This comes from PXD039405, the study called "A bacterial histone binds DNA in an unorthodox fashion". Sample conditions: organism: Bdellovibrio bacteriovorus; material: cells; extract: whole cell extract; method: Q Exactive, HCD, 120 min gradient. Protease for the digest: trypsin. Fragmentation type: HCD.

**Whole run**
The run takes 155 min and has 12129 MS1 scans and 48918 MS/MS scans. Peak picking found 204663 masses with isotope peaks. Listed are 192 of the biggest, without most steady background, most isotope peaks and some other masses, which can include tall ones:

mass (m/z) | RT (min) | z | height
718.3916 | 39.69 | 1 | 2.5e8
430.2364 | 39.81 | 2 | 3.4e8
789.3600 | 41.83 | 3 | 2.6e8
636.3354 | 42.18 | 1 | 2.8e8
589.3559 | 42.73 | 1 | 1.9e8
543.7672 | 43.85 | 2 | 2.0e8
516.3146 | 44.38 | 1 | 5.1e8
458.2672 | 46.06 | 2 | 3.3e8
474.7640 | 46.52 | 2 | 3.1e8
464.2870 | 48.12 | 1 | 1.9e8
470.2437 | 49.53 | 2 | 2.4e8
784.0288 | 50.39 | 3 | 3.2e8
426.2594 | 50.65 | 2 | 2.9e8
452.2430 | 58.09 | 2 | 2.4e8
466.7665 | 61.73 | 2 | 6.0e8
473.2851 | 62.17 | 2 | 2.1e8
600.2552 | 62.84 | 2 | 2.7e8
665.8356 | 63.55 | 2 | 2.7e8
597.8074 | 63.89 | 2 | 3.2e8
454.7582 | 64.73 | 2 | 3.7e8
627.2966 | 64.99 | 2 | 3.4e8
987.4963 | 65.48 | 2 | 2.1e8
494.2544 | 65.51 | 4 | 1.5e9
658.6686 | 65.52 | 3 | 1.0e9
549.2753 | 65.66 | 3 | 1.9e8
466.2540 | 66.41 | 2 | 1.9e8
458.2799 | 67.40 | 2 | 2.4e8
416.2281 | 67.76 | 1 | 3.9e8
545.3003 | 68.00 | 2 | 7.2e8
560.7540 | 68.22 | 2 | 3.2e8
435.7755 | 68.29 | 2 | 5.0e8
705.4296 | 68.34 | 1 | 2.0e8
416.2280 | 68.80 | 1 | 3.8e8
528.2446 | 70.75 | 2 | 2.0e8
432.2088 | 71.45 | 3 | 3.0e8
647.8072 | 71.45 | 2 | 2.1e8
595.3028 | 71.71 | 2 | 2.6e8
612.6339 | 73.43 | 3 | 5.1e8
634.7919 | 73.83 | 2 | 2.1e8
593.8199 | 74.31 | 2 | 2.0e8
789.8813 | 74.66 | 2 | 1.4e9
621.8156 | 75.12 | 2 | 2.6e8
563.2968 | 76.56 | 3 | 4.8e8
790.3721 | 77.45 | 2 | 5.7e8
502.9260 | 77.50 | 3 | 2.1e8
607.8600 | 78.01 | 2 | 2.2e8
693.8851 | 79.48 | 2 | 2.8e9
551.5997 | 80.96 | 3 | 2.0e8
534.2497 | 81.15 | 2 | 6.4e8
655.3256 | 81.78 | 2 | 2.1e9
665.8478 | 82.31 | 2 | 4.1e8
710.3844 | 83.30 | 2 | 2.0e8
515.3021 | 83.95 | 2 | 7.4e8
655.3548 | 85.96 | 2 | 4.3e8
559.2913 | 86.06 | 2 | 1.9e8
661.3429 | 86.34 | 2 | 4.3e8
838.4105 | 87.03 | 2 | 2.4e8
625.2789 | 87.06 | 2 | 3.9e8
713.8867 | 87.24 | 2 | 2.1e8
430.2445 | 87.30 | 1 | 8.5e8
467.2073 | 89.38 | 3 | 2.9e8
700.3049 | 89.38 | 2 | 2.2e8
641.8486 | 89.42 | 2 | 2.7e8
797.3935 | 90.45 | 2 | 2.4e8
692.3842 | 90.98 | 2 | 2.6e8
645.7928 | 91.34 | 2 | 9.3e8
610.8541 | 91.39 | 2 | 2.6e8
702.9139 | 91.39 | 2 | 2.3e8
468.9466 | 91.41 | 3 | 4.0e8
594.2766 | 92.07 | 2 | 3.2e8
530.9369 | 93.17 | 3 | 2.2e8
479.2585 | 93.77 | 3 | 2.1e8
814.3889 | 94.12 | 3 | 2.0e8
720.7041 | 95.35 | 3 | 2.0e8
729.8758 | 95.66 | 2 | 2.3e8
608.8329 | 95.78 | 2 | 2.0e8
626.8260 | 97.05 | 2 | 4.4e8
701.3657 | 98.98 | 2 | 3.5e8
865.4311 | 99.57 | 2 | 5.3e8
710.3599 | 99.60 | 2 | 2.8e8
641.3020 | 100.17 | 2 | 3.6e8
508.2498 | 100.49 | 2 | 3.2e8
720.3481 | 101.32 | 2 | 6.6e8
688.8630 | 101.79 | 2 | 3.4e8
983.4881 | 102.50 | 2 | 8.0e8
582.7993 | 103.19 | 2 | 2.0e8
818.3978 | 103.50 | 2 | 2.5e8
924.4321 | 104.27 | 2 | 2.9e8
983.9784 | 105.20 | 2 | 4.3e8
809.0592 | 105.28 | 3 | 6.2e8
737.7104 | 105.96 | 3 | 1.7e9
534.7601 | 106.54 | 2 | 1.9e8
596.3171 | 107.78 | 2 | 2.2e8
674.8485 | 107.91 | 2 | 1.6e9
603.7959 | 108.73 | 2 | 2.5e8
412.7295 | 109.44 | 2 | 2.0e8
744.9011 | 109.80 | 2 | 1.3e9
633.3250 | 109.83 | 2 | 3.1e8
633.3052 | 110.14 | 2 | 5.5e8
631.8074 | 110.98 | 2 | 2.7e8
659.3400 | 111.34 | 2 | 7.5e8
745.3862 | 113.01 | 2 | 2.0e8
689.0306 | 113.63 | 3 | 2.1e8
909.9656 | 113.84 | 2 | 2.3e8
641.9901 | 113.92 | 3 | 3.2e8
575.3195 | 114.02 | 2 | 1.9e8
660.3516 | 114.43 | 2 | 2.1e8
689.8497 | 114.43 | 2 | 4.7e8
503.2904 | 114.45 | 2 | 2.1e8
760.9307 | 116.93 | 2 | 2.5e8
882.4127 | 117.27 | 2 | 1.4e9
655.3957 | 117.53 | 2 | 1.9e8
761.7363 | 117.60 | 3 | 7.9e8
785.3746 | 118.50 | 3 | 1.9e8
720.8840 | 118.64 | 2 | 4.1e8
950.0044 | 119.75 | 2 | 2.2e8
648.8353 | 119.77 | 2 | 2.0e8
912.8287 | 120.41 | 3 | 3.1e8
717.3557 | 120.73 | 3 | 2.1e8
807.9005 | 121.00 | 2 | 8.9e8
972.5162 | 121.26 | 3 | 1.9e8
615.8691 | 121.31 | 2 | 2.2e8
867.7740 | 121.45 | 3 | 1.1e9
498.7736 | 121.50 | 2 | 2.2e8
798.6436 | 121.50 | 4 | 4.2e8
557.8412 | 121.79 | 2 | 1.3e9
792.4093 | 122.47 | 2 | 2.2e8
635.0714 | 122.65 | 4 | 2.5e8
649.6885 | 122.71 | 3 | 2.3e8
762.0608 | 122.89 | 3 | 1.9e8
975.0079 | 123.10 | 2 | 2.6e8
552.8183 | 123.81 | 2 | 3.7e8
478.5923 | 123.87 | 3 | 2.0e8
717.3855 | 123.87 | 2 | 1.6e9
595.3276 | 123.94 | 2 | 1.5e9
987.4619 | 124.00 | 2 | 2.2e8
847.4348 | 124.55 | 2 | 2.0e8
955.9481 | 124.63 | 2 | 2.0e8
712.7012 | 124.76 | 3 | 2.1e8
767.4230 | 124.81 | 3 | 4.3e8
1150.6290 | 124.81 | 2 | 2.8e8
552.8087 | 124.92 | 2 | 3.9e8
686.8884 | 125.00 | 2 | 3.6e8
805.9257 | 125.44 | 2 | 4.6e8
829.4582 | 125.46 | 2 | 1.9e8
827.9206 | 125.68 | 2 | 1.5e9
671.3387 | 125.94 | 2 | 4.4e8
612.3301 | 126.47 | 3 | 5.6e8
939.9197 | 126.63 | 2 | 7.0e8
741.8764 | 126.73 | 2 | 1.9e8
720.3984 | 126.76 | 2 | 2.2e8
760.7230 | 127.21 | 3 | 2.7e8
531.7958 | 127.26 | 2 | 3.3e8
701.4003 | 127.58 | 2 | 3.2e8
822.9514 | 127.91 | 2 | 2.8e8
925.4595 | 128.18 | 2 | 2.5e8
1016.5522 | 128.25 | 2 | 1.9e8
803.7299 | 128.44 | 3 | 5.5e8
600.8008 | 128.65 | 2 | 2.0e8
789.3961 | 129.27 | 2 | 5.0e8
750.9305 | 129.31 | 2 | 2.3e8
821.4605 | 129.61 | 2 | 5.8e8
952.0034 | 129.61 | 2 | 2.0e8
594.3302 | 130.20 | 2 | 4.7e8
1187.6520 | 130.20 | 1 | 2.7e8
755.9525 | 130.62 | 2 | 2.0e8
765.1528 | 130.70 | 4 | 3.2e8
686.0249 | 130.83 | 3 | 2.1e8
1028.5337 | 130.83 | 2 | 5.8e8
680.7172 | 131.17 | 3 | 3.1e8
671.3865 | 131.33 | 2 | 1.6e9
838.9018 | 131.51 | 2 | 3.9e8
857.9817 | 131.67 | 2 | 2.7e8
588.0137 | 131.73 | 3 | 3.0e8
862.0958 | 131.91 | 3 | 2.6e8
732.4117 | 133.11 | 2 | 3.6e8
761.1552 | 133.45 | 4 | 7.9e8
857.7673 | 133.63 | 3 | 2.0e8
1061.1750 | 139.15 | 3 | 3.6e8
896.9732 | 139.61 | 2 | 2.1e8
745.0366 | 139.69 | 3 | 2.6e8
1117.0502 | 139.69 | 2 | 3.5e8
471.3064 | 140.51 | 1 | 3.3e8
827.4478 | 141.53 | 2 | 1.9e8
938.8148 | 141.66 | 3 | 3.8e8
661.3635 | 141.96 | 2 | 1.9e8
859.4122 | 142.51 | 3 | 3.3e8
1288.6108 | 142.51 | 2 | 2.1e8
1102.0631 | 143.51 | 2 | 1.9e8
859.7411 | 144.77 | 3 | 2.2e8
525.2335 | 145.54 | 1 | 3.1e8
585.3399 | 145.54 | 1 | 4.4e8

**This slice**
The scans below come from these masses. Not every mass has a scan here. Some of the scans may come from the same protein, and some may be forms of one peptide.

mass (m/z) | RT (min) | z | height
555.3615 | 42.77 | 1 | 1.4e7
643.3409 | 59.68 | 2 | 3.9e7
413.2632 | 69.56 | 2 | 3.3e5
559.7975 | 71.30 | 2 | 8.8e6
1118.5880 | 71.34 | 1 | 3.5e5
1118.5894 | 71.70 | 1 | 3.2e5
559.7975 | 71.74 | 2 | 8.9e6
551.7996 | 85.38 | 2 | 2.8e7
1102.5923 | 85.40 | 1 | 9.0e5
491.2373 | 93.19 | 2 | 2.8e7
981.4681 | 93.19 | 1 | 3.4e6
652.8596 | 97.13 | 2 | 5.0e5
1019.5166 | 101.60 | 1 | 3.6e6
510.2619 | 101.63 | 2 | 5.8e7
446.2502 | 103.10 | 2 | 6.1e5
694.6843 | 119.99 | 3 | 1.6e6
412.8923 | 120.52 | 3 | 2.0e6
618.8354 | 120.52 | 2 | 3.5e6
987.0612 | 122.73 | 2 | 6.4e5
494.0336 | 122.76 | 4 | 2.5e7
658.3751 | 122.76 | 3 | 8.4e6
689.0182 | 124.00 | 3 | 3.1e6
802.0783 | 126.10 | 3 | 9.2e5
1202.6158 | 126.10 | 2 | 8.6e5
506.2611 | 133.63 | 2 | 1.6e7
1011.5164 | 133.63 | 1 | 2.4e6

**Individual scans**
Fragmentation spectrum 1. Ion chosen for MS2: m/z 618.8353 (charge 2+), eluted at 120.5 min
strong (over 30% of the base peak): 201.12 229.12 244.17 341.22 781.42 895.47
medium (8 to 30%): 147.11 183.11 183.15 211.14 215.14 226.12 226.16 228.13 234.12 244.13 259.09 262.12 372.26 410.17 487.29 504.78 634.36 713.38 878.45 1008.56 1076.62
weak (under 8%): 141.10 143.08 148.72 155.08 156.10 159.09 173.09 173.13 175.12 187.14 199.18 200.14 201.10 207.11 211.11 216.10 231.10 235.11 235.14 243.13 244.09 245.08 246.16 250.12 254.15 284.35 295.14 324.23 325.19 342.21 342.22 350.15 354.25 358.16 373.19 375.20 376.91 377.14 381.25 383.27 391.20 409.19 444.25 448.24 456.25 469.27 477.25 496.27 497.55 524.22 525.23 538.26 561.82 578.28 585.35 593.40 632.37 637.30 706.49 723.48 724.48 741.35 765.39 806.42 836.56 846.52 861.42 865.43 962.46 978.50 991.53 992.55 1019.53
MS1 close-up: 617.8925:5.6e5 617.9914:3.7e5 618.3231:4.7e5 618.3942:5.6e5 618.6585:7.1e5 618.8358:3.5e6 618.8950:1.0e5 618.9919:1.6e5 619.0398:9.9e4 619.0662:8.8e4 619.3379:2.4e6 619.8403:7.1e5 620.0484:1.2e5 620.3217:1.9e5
Annotated peaks: 201.12 a2 | 229.12 b2 | 895.47 y7 | 781.42 y6 | 244.17 y2 | 341.22 LLN internal | 1008.56 y8 | 634.36 y5 | 878.45 y7-17 | 372.26 y3 | 228.13 LN internal | 262.12 NF internal | 234.12 NF-28 internal | 487.29 y4 | 147.11 y1 | 244.13 DK internal | 504.78 y8^2 | 410.17 FFD internal | 226.16 y2-18 | 409.19 NFF internal | 524.22 NFFD internal | 991.53 y8-17 | 342.21 b3 | 375.20 LNF internal | 456.25 b4 | 200.14 LN-28 internal | 496.27 y8-17^2 | 391.20 FDK internal | 448.24 y7^2 | 211.11 b2-18 | 295.14 FF internal | 469.27 y4-18
Rank 1: DLLNFFDKPK
Match probability: 0.99

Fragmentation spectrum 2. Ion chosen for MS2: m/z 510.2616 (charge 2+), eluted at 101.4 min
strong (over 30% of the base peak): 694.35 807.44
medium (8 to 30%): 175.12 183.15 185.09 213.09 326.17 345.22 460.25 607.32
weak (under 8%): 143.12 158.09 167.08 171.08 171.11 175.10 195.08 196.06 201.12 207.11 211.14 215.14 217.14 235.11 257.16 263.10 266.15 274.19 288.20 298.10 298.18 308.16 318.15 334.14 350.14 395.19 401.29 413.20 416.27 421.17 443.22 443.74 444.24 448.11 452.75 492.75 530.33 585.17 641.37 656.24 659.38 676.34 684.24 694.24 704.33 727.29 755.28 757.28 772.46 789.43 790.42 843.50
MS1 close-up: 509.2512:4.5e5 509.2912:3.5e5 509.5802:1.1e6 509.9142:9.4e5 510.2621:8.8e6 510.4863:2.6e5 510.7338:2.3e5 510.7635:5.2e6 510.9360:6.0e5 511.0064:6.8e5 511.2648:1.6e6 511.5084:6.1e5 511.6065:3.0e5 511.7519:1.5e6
Annotated peaks: 694.35 y6 | 807.44 y7 | 185.09 a2 | 607.32 y5 | 213.09 b2 | 345.22 y3 | 175.12 y1 | 460.25 y4 | 326.17 b3 | 183.15 PL-28 internal | 308.16 b3-18 | 395.19 b4-18 | 298.18 a3 | 421.17 SFDA internal | 452.75 y8^2 | 257.16 y2-17 | 201.12 LS internal | 263.10 FD internal | 211.14 PL internal | 676.34 y6-18 | 195.08 b2-18 | 413.20 b4 | 350.14 SFD internal | 143.12 AV-28 internal | 789.43 y7-18 | 171.11 AV internal | 158.09 y1-17 | 274.19 y2 | 207.11 SF-28 internal | 235.11 SF internal | 334.14 FDA internal | 443.22 y4-17 | 443.74 y8-18^2
Rank 1: DPLSFDAVR
Match probability: 0.99
Likely interfering peptide: HC(+57.02)GDDVALEELIR [z=3] - 288.20 y2 | 298.10 b2 | 401.29 y3 | 530.33 y4 | 585.17 b5 | 684.24 b6 | 755.28 b7 | 843.50 y7

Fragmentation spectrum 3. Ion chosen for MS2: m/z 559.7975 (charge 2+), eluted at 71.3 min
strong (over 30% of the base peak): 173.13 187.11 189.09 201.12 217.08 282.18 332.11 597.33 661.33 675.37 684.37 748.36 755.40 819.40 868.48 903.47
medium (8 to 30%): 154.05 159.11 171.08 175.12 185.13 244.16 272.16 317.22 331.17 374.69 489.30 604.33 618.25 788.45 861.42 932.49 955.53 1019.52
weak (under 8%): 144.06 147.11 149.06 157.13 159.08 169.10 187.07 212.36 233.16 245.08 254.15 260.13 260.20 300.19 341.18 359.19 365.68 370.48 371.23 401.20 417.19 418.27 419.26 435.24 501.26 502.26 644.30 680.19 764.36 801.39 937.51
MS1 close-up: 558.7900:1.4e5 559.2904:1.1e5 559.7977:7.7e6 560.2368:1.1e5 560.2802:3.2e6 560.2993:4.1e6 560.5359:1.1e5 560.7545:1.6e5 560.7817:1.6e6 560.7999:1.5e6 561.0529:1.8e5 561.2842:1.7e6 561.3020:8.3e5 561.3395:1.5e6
Annotated peaks: 661.33 y5 | 819.40 y7 | 748.36 y6 | 684.37 y6-64 | 755.40 y7-64 | 597.33 y5-64 | 282.18 b3-18 | 201.12 SL internal | 187.11 b2 | 173.13 SL-28 internal | 868.48 y8-64 | 331.17 y5^2 | 932.49 y8 | 159.11 a2 | 1019.52 y9 | 955.53 y9-64 | 272.16 SLA internal | 185.13 LA internal | 374.69 y6^2 | 175.12 y1 | 300.19 b3 | 359.19 SLAS internal | 365.68 y6-18^2 | 801.39 y7-18 | 157.13 LA-28 internal | 371.23 b4 | 159.08 AS internal | 169.10 b2-18 | 401.20 y7-18^2 | 254.15 SLA-18 internal
Rank 1: VSLASPEM(+15.99)IR
Match probability: 0.99

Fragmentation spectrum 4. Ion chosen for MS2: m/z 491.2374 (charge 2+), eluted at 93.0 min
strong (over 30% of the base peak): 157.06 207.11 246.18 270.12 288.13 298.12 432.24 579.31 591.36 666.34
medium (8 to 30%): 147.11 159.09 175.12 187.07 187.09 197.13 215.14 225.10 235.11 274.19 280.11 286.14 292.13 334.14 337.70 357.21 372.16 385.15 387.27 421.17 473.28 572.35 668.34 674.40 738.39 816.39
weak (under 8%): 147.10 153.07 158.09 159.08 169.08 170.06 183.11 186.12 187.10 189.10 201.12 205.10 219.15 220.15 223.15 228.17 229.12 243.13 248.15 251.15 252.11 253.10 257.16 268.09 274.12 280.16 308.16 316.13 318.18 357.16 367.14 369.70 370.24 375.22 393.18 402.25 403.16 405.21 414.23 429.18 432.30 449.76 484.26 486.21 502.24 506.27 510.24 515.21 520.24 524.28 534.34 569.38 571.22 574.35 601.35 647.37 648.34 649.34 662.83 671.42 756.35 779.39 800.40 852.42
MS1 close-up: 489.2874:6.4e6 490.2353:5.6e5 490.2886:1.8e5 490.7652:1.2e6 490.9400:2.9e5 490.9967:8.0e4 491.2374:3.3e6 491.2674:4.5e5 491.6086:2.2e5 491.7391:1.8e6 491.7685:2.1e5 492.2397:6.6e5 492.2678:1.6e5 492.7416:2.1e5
Annotated peaks: 666.34 y6 | 432.24 y4 | 246.18 y2 | 579.31 y5 | 298.12 b2-18 | 288.13 a2 | 147.11 y1 | 421.17 SFGE internal | 334.14 FGE internal | 292.13 SFG internal | 385.15 b3-18 | 286.14 GEV internal | 159.09 immonium W | 357.21 y3-18 | 403.16 b3 | 228.17 y2-18 | 375.22 y3 | 316.13 b2 | 648.34 y6-18 | 852.42 y7 | 414.23 y4-18 | 274.12 SFG-18 internal
Rank 1: EWSFGEVK
Match probability: 0.99

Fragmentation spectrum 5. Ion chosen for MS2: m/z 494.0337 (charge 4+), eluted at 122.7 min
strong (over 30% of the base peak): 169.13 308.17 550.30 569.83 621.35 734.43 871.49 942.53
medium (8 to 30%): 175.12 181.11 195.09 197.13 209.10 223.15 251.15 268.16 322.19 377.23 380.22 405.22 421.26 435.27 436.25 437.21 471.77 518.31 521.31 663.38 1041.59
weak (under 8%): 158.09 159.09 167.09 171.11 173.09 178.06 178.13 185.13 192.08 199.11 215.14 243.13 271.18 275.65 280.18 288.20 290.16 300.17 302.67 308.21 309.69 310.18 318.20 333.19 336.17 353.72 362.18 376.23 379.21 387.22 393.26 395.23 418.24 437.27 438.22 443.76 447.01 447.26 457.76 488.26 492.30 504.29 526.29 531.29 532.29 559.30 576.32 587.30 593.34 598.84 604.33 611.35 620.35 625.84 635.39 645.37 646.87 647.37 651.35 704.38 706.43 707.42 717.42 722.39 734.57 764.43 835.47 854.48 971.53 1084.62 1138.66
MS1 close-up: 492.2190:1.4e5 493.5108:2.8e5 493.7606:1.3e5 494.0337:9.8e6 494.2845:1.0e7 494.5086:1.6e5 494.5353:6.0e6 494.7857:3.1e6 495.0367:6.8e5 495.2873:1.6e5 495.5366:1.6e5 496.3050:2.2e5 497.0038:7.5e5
Annotated peaks: 621.35 y4 | 569.83 y9^2 | 942.53 y7 | 308.17 b3 | 550.30 b5 | 871.49 y6 | 169.13 PV-28 internal | 663.38 b6 | 435.27 y3 | 471.77 y7^2 | 436.25 y6^2 | 175.12 y1 | 405.22 PVAH internal | 197.13 PV internal | 209.10 AH internal | 380.22 y9^3 | 521.31 y8^2 | 1041.59 y8 | 195.09 GH internal | 421.26 b4 | 251.15 HI internal | 322.19 AHI internal | 223.15 HI-28 internal | 268.16 PVA internal | 181.11 AH-28 internal | 518.31 PVAHI internal | 393.26 a4 | 159.09 immonium W | 635.39 a6 | 647.37 y11-18^2 isotope | 290.16 b3-18 | 1138.66 y9 | 288.20 y2 | 532.29 b5-18 | 302.67 y4-17^2 | 167.09 GH-28 internal | 646.87 y11-18^2 | 171.11 b2 | 604.33 y4-17 | 271.18 y2-17 | 215.14 IE-28 internal | 611.35 b12-18^2 | 173.09 AT internal | 1084.62 b11-18 | 275.65 b5^2 | 300.17 IW internal | 243.13 IE internal | 280.18 a3 | 185.13 LA internal | 457.76 b9-18^2 | 645.37 b6-18 | 199.11 TP internal | 835.47 b8 | 158.09 y1-17
Rank 1: LGHIELATPVAHIWFLR
Match probability: 0.99

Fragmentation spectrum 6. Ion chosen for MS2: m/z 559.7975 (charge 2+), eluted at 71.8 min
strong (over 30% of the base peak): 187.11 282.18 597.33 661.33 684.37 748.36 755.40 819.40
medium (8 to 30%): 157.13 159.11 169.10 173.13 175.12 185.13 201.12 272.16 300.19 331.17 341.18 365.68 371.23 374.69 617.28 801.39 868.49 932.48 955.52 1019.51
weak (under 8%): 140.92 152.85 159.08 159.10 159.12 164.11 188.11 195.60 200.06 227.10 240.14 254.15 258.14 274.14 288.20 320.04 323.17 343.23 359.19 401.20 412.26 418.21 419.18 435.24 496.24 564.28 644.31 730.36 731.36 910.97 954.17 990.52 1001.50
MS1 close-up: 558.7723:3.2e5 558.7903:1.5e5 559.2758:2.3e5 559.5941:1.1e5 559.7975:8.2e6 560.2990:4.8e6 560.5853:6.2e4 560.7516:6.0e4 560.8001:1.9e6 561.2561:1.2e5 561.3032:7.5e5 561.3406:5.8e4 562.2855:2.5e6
The same precursor as scan 3. The peaks in common include scan 3's y1, y5, y5^2, y6, y6^2, y7, y8 and y9.
Annotated peaks: 661.33 y5 | 748.36 y6 | 819.40 y7 | 755.40 y7-64 | 684.37 y6-64 | 597.33 y5-64 | 282.18 b3-18 | 187.11 b2 | 868.49 y8-64 | 932.48 y8 | 173.13 SL-28 internal | 331.17 y5^2 | 201.12 SL internal | 955.52 y9-64 | 1019.51 y9 | 272.16 SLA internal | 185.13 LA internal | 159.11 a2 | 300.19 b3 | 374.69 y6^2 | 365.68 y6-18^2 | 801.39 y7-18 | 157.13 LA-28 internal | 175.12 y1 | 169.10 b2-18 | 159.08 AS internal | 644.31 y5-17 | 435.24 y3 | 1001.50 y9-18 | 564.28 y4 | 359.19 SLAS internal | 254.15 SLA-18 internal | 401.20 y7-18^2 | 730.36 y6-18 | 418.21 y3-17 | 288.20 y2 | 227.10 PE internal
Rank 1: VSLASPEM(+15.99)IR
Match probability: 0.99

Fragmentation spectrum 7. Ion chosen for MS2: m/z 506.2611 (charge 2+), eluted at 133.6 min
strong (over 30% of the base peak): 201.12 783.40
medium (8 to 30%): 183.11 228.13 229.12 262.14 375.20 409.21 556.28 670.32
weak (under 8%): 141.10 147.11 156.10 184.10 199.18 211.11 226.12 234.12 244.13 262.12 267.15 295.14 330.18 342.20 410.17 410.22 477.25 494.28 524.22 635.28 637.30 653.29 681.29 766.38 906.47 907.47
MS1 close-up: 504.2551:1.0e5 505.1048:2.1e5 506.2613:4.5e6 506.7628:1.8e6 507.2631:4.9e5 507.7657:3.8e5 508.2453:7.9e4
Compared with scan 1, the neutral mass is about 225.15 Da lighter. Shared peaks include scan 1's b2, b3 and y1. Shifted by that mass: that scan's y4 to 262.14 (y2 here), y5 to 409.21 (y3 here), y6 to 556.28 (y4 here), y7 to 670.32 (y5 here), y8 to 783.40 (y6 here).
Annotated peaks: 201.12 a2 | 783.40 y6 | 670.32 y5 | 229.12 b2 | 409.21 y3 | 556.28 y4 | 262.14 y2 | 228.13 LN internal | 375.20 LNF internal | 147.11 y1 | 234.12 NF-28 internal | 653.29 y5-17 | 262.12 NF internal | 244.13 y2-18 | 766.38 y6-17 | 267.15 FF-28 internal | 410.17 FFD internal | 211.11 b2-18 | 295.14 FF internal | 524.22 NFFD internal | 342.20 b3
Rank 1: DLLNFFDK
Match probability: 0.99

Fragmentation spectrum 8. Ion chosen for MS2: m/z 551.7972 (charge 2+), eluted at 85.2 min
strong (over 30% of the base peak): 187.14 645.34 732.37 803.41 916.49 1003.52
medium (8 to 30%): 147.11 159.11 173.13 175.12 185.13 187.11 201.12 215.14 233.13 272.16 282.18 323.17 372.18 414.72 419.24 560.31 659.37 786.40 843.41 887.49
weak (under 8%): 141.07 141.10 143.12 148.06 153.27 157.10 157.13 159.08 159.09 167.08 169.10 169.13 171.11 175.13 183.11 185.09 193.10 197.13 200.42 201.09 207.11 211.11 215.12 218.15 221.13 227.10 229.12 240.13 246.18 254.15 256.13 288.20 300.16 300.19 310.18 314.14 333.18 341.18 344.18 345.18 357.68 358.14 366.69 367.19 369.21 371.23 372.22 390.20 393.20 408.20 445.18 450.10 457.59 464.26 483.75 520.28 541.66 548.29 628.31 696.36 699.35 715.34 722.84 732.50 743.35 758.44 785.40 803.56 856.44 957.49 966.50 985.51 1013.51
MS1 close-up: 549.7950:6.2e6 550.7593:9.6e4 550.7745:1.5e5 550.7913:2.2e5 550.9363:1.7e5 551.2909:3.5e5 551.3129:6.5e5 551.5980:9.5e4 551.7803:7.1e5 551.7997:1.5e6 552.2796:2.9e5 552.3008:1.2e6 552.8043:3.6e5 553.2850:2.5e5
Relative to scan 3, the neutral mass is about 16.00 Da lighter. Shared peaks include scan 3's b2, b3, b4 and y1. Shifted by that mass, divided by the ion's charge: that scan's y5 to 645.34, y5^2 to 323.17, y6 to 732.37, y6^2 to 366.69, y7 to 803.41.
Annotated peaks: 803.41 y7 | 732.37 y6 | 645.34 y5 | 1003.52 y9 | 916.49 y8 | 282.18 b3-18 | 187.11 b2 | 201.12 SL internal | 159.11 a2 | 173.13 SL-28 internal | 323.17 y5^2 | 272.16 SLA internal | 175.12 y1 | 419.24 y3 | 185.13 LA internal | 300.19 b3 | 169.10 b2-18 | 357.68 y6-18^2 | 548.29 y4 | 628.31 y5-17 | 785.40 y7-18 | 157.13 LA-28 internal | 314.14 SPE internal | 227.10 PE internal | 358.14 PEM internal | 985.51 y9-18 | 393.20 y7-18^2 | 445.18 SPEM internal | 159.08 AS internal | 715.34 y6-17 | 369.21 LASP internal | 288.20 y2 | 157.10 SP-28 internal | 254.15 SLA-18 internal | 366.69 y6^2 | 183.11 SL-18 internal | 371.23 b4 | 185.09 SP internal | 256.13 ASP internal | 167.08 SP-18 internal | 141.07 AS-18 internal
Rank 1: VSLASPEMIR
Match probability: 0.90

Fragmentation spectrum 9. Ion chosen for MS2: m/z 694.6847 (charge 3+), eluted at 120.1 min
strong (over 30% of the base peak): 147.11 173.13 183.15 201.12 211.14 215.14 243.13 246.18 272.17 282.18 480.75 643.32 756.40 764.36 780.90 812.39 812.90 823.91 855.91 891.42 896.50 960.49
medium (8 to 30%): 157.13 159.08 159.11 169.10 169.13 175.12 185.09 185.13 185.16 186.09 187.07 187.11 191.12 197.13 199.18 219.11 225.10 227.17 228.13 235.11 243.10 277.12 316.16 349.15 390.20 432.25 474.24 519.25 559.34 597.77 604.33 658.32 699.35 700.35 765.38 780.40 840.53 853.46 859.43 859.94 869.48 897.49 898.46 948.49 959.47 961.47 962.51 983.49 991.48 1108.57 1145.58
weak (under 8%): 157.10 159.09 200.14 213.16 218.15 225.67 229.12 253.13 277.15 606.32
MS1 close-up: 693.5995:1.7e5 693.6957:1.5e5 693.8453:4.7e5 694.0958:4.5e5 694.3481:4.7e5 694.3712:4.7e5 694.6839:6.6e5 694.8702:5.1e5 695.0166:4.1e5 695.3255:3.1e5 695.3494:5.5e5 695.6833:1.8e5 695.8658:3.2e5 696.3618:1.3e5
Annotated peaks: 855.91 y14^2 | 891.42 y15^2 | 812.90 y13^2 isotope | 812.39 y13^2 | 823.91 y14-64^2 | 282.18 b3-18 | 246.18 y2 | 780.90 y13-64^2 isotope | 147.11 y1 | 187.11 b2 | 991.48 y17^2 | 780.40 y13-64^2 | 859.94 y15-64^2 isotope | 159.11 a2 | 169.10 b2-18 | 859.43 y15-64^2 | 432.25 y4 | 699.35 y11^2 | 159.09 immonium W
Rank 1: VSLASPEM(+15.99)IREWSFGEVK at M+1
Match probability: 0.90
Not ruled out: VSLASPEMIREW(+15.99)SFGEVK at M+1 (0.10)
Positional isomers that this scan does not fully resolve.

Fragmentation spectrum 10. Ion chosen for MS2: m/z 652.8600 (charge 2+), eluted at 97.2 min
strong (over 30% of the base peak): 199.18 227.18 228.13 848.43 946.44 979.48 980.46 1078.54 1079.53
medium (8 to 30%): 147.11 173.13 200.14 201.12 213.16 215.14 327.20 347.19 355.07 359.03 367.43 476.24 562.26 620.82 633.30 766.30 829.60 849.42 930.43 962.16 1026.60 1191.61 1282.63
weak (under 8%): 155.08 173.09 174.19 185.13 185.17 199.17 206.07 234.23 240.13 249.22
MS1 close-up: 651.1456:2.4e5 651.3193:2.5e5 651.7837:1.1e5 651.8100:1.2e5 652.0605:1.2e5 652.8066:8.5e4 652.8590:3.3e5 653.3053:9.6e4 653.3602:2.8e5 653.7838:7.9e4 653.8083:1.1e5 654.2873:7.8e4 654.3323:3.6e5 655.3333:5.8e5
Annotated peaks: 199.18 a2 | 227.18 b2 | 1078.54 y10 | 979.48 y9 | 848.43 y8 | 347.19 y3 | 147.11 y1 | 476.24 y4 | 213.16 LV internal | 215.14 TL internal | 185.17 LV-28 internal | 173.09 AT internal | 155.08 AT-18 internal
Rank 1: ILVMSATLEAEK
Match probability: 0.99

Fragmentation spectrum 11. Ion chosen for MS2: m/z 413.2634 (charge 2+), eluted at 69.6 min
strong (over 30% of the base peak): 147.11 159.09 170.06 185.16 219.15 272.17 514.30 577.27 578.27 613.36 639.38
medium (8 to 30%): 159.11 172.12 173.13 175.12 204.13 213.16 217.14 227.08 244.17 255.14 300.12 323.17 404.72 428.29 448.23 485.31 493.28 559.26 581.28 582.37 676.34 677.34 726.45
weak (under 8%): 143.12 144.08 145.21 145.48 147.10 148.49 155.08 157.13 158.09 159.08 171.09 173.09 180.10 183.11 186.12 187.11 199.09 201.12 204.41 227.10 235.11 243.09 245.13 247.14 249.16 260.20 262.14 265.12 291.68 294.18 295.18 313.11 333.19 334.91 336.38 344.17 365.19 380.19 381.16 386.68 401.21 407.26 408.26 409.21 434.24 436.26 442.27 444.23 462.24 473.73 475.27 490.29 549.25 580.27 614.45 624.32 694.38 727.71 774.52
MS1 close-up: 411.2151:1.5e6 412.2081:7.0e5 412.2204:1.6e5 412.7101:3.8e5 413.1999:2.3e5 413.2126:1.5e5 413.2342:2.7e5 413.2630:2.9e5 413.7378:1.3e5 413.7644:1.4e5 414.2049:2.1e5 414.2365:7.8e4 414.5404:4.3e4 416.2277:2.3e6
Annotated peaks: 613.36 y5 | 185.16 a2 | 272.17 y2 | 514.30 y4 | 175.12 y1 | 213.16 b2 | 255.14 y2-17 | 726.45 y6 | 401.21 y3 | 158.09 y1-17
Rank 1: VIVLEPR
Match probability: 0.90
Not ruled out: VLVLEPR (0.10)
The I/L forms fit the peaks equally well.

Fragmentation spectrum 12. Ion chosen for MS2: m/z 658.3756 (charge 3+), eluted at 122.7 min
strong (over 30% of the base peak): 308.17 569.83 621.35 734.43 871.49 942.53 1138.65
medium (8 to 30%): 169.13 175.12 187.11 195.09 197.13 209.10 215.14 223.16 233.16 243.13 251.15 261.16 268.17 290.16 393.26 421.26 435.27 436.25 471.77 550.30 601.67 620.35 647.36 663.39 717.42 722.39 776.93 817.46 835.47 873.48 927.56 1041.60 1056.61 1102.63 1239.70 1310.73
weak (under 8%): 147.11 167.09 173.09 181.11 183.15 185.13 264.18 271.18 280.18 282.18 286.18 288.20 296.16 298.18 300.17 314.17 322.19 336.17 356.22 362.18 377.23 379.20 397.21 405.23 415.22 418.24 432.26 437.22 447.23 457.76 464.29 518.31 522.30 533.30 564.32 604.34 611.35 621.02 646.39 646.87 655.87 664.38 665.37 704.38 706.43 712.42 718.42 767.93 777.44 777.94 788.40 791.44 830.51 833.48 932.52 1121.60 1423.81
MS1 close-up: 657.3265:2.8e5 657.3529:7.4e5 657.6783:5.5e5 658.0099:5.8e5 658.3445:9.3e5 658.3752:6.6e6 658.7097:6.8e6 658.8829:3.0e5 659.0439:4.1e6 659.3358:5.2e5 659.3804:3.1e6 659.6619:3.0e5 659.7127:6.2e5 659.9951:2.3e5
Same neutral mass as scan 5, in a different charge state and at about the same time. Recurring here: that scan's y4, y6, y6^2, y7, y7^2, y8, y9 and y9^2.
Annotated peaks: 308.17 b3 | 621.35 y4 | 1138.65 y9 | 942.53 y7 | 871.49 y6 | 569.83 y9^2 | 835.47 b8 | 550.30 b5 | 243.13 IE internal | 223.16 HI-28 internal | 175.12 y1 | 817.46 b8-18 | 195.09 GH internal | 215.14 IE-28 internal | 436.25 y6^2 | 1041.60 y8 | 251.15 HI internal | 663.39 b6 | 421.26 b4 | 601.67 y15^3 | 435.27 y3 | 393.26 a4 | 169.13 PV-28 internal | 290.16 b3-18 | 209.10 AH internal | 268.17 PVA internal | 471.77 y7^2 | 197.13 PV internal | 647.36 y11-17^2 | 1102.63 b11 | 776.93 y13^2 | 1310.73 y11 | 932.52 b9 | 437.22 GHIE internal | 314.17 ELA internal | 833.48 y14^2 | 405.23 PVAH internal | 611.35 b12-18^2 | 655.87 y11^2 | 712.42 y12^2 | 522.30 a5 | 767.93 y13-18^2 | 173.09 AT internal | 322.19 AHI internal | 288.20 y2 | 185.13 LA internal | 296.16 ELA-18 internal | 518.31 PVAHI internal | 300.17 IW internal | 646.87 y11-18^2 | 356.22 IEL internal | 286.18 LAT internal | 457.76 b9-18^2 | 271.18 y2-17 | 415.22 ELAT internal | 280.18 a3 | 167.09 GH-28 internal | 181.11 AH-28 internal | 1423.81 y12 | 298.18 TPV internal
Rank 1: LGHIELATPVAHIWFLR
Match probability: 0.99
Likely interfering peptide: IFEPLALTTGVR [z=2] - 261.16 b2 | 432.26 y4 | 533.30 y5 | 646.39 y6 | 717.42 y7 | 830.51 y8 | 927.56 y9 | 1056.61 y10

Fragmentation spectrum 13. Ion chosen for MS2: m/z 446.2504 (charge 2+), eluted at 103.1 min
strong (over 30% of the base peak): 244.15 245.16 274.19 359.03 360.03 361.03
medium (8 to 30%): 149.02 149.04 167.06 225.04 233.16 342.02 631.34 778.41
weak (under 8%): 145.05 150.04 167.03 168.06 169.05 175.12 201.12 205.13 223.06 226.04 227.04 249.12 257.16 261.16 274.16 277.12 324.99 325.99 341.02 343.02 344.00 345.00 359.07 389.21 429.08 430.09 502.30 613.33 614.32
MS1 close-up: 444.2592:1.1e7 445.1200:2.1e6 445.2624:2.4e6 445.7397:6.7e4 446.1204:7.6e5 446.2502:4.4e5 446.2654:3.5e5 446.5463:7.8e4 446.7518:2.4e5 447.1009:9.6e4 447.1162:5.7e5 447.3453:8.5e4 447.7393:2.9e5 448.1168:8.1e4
Annotated peaks: 274.19 y2 | 631.34 y5 | 233.16 a2 | 778.41 y6 | 502.30 y4 | 175.12 y1 | 261.16 b2 | 389.21 y3 | 613.33 y5-18 | 257.16 y2-17
Rank 1: LFELDVR
Match probability: 0.99

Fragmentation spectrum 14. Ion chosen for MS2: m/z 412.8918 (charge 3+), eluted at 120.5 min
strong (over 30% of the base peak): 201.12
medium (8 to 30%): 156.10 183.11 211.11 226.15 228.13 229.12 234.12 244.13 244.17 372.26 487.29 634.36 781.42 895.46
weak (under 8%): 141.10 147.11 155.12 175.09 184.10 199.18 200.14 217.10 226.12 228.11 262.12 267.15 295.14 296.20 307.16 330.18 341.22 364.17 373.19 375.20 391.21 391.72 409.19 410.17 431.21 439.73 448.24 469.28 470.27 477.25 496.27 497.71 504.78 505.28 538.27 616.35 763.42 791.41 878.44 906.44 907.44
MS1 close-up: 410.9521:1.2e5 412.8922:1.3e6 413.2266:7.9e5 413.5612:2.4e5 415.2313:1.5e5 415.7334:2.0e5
The same neutral mass as scan 1, at another charge and at about the same time. Shared peaks include that scan's y2, y3, y4, y5, y6, y7, y7^2 and y8^2.
Annotated peaks: 201.12 a2 | 634.36 y5 | 244.17 y2 | 228.13 LN internal | 781.42 y6 | 487.29 y4 | 234.12 NF-28 internal | 229.12 b2 | 895.46 y7 | 372.26 y3 | 226.15 y2-18 | 211.11 b2-18 | 244.13 DK internal | 878.44 y7-17 | 267.15 FF-28 internal | 448.24 y7^2 | 262.12 NF internal | 147.11 y1 | 410.17 FFD internal | 200.14 LN-28 internal | 375.20 LNF internal | 409.19 NFF internal | 295.14 FF internal | 538.27 FFDK internal | 469.28 y4-18 | 616.35 y5-18 | 341.22 LLN internal | 504.78 y8^2 | 439.73 y7-17^2 | 496.27 y8-17^2 | 763.42 y6-18
Rank 1: DLLNFFDKPK
Match probability: 0.99

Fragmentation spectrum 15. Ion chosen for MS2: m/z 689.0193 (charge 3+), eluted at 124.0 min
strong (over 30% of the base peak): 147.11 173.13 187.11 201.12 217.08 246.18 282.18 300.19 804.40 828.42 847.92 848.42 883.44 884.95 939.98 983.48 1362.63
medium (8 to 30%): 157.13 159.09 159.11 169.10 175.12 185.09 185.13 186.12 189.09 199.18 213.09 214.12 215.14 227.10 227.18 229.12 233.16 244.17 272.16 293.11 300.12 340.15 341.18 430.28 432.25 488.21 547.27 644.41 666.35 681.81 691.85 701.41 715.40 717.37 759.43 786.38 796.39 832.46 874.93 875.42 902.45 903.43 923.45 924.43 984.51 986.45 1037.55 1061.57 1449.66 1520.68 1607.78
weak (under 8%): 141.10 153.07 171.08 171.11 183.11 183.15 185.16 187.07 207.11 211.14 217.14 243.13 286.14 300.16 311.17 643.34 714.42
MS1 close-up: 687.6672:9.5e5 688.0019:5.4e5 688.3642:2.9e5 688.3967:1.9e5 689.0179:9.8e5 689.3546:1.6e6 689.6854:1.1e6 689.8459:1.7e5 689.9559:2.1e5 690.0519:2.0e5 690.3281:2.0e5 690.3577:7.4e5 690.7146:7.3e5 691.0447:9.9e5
Compared with scan 8, this peptide measures about 962.46 Da heavier. Recurring here: scan 8's b2 and b3. Shifted by that mass, divided by the ion's charge: scan 8's y5 to 1607.78 (y13 here), y5^2 to 804.40 (y13^2 here), y6^2 to 847.92 (y14^2 here).
Annotated peaks: 804.40 y13^2 | 883.44 y15^2 | 201.12 SL internal | 848.42 y14^2 isotope | 147.11 y1 | 847.92 y14^2 | 173.13 SL-28 internal | 187.11 b2 | 983.48 y17^2 | 939.98 y16^2 | 282.18 b3-18 | 246.18 y2 | 300.19 b3 | 159.11 a2 | 272.16 SLA internal | 159.09 immonium W | 185.13 LA internal | 169.10 b2-18 | 157.13 LA-28 internal | 227.10 PE internal | 229.12 EV internal | 1607.78 y13 | 432.25 y4 | 691.85 b12-17^2 | 874.93 y15-17^2 | 185.09 SP internal | 666.35 y6 | 187.07 GE internal | 183.11 SL-18 internal
Rank 1: VSLASPEMIREWSFGEVK
Match probability: 0.99

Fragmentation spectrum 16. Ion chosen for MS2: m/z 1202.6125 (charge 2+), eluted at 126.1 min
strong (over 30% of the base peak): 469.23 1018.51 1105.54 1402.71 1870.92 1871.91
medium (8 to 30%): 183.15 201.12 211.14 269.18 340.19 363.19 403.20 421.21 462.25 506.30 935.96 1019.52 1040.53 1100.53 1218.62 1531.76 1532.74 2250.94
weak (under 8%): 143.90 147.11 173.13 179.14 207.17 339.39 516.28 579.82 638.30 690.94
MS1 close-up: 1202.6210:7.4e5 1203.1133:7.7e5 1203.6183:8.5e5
Annotated peaks: 1402.71 y14 | 1871.91 y18 isotope | 1870.92 y18 | 1018.51 y10 | 469.23 PLEE internal | 1105.54 y11 | 340.19 PLE internal | 935.96 y18^2 | 421.21 b4 | 1531.76 y15 | 363.19 y3 | 403.20 b4-18 | 1218.62 y12 | 462.25 y4 | 211.14 LP internal | 201.12 b2 | 183.15 LP-28 internal | 516.28 b5-18 | 173.13 a2 | 147.11 y1
Rank 1: SLYGLPLEEPSLSPASATEVSEK
Match probability: 0.99

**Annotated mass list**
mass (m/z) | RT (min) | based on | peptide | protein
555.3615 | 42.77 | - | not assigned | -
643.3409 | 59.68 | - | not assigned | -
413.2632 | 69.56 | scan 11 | VIVLEPR | hrpB
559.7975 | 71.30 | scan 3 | VSLASPEM(+15.99)IR | rpoC
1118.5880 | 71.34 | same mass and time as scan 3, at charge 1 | VSLASPEM(+15.99)IR | rpoC
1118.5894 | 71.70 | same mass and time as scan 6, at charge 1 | VSLASPEM(+15.99)IR | rpoC
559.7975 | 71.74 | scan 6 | VSLASPEM(+15.99)IR | rpoC
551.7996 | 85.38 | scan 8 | VSLASPEMIR | rpoC
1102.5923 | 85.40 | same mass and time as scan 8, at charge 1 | VSLASPEMIR | rpoC
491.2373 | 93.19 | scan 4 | EWSFGEVK | rpoC
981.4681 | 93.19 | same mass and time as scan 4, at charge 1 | EWSFGEVK | rpoC
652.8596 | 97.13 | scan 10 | ILVMSATLEAEK | hrpB
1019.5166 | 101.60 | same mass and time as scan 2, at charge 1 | DPLSFDAVR | rpoC
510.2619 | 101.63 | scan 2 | DPLSFDAVR | rpoC
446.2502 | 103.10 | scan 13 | LFELDVR | hrpB
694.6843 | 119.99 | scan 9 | VSLASPEM(+15.99)IREWSFGEVK at M+1 (site uncertain) | rpoC
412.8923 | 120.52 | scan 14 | DLLNFFDKPK | rpoC
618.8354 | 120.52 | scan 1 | DLLNFFDKPK | rpoC
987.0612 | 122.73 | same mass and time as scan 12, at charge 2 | LGHIELATPVAHIWFLR | rpoC
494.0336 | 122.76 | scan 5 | LGHIELATPVAHIWFLR | rpoC
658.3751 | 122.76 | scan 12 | LGHIELATPVAHIWFLR | rpoC
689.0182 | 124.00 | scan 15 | VSLASPEMIREWSFGEVK | rpoC
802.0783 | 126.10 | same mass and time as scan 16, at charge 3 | SLYGLPLEEPSLSPASATEVSEK | hrpB
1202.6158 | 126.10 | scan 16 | SLYGLPLEEPSLSPASATEVSEK | hrpB
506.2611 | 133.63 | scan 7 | DLLNFFDK | rpoC
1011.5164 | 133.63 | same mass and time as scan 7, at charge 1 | DLLNFFDK | rpoC

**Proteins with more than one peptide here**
- Scans 1, 2, 3, 4, 5, 6, 7, 8, 9, 12, 14 and 15: 7 peptides of DNA-directed RNA polymerase subunit beta' (rpoC, Q6MJ10). These scans cover residues 3-39 and 102-118 of its 1375 residues.
- Scans 10, 11, 13 and 16: 4 peptides of Helicase (hrpB, Q6MIP3). These scans cover residues 53-59, 153-164, 181-187 and 634-656 of its 847 residues.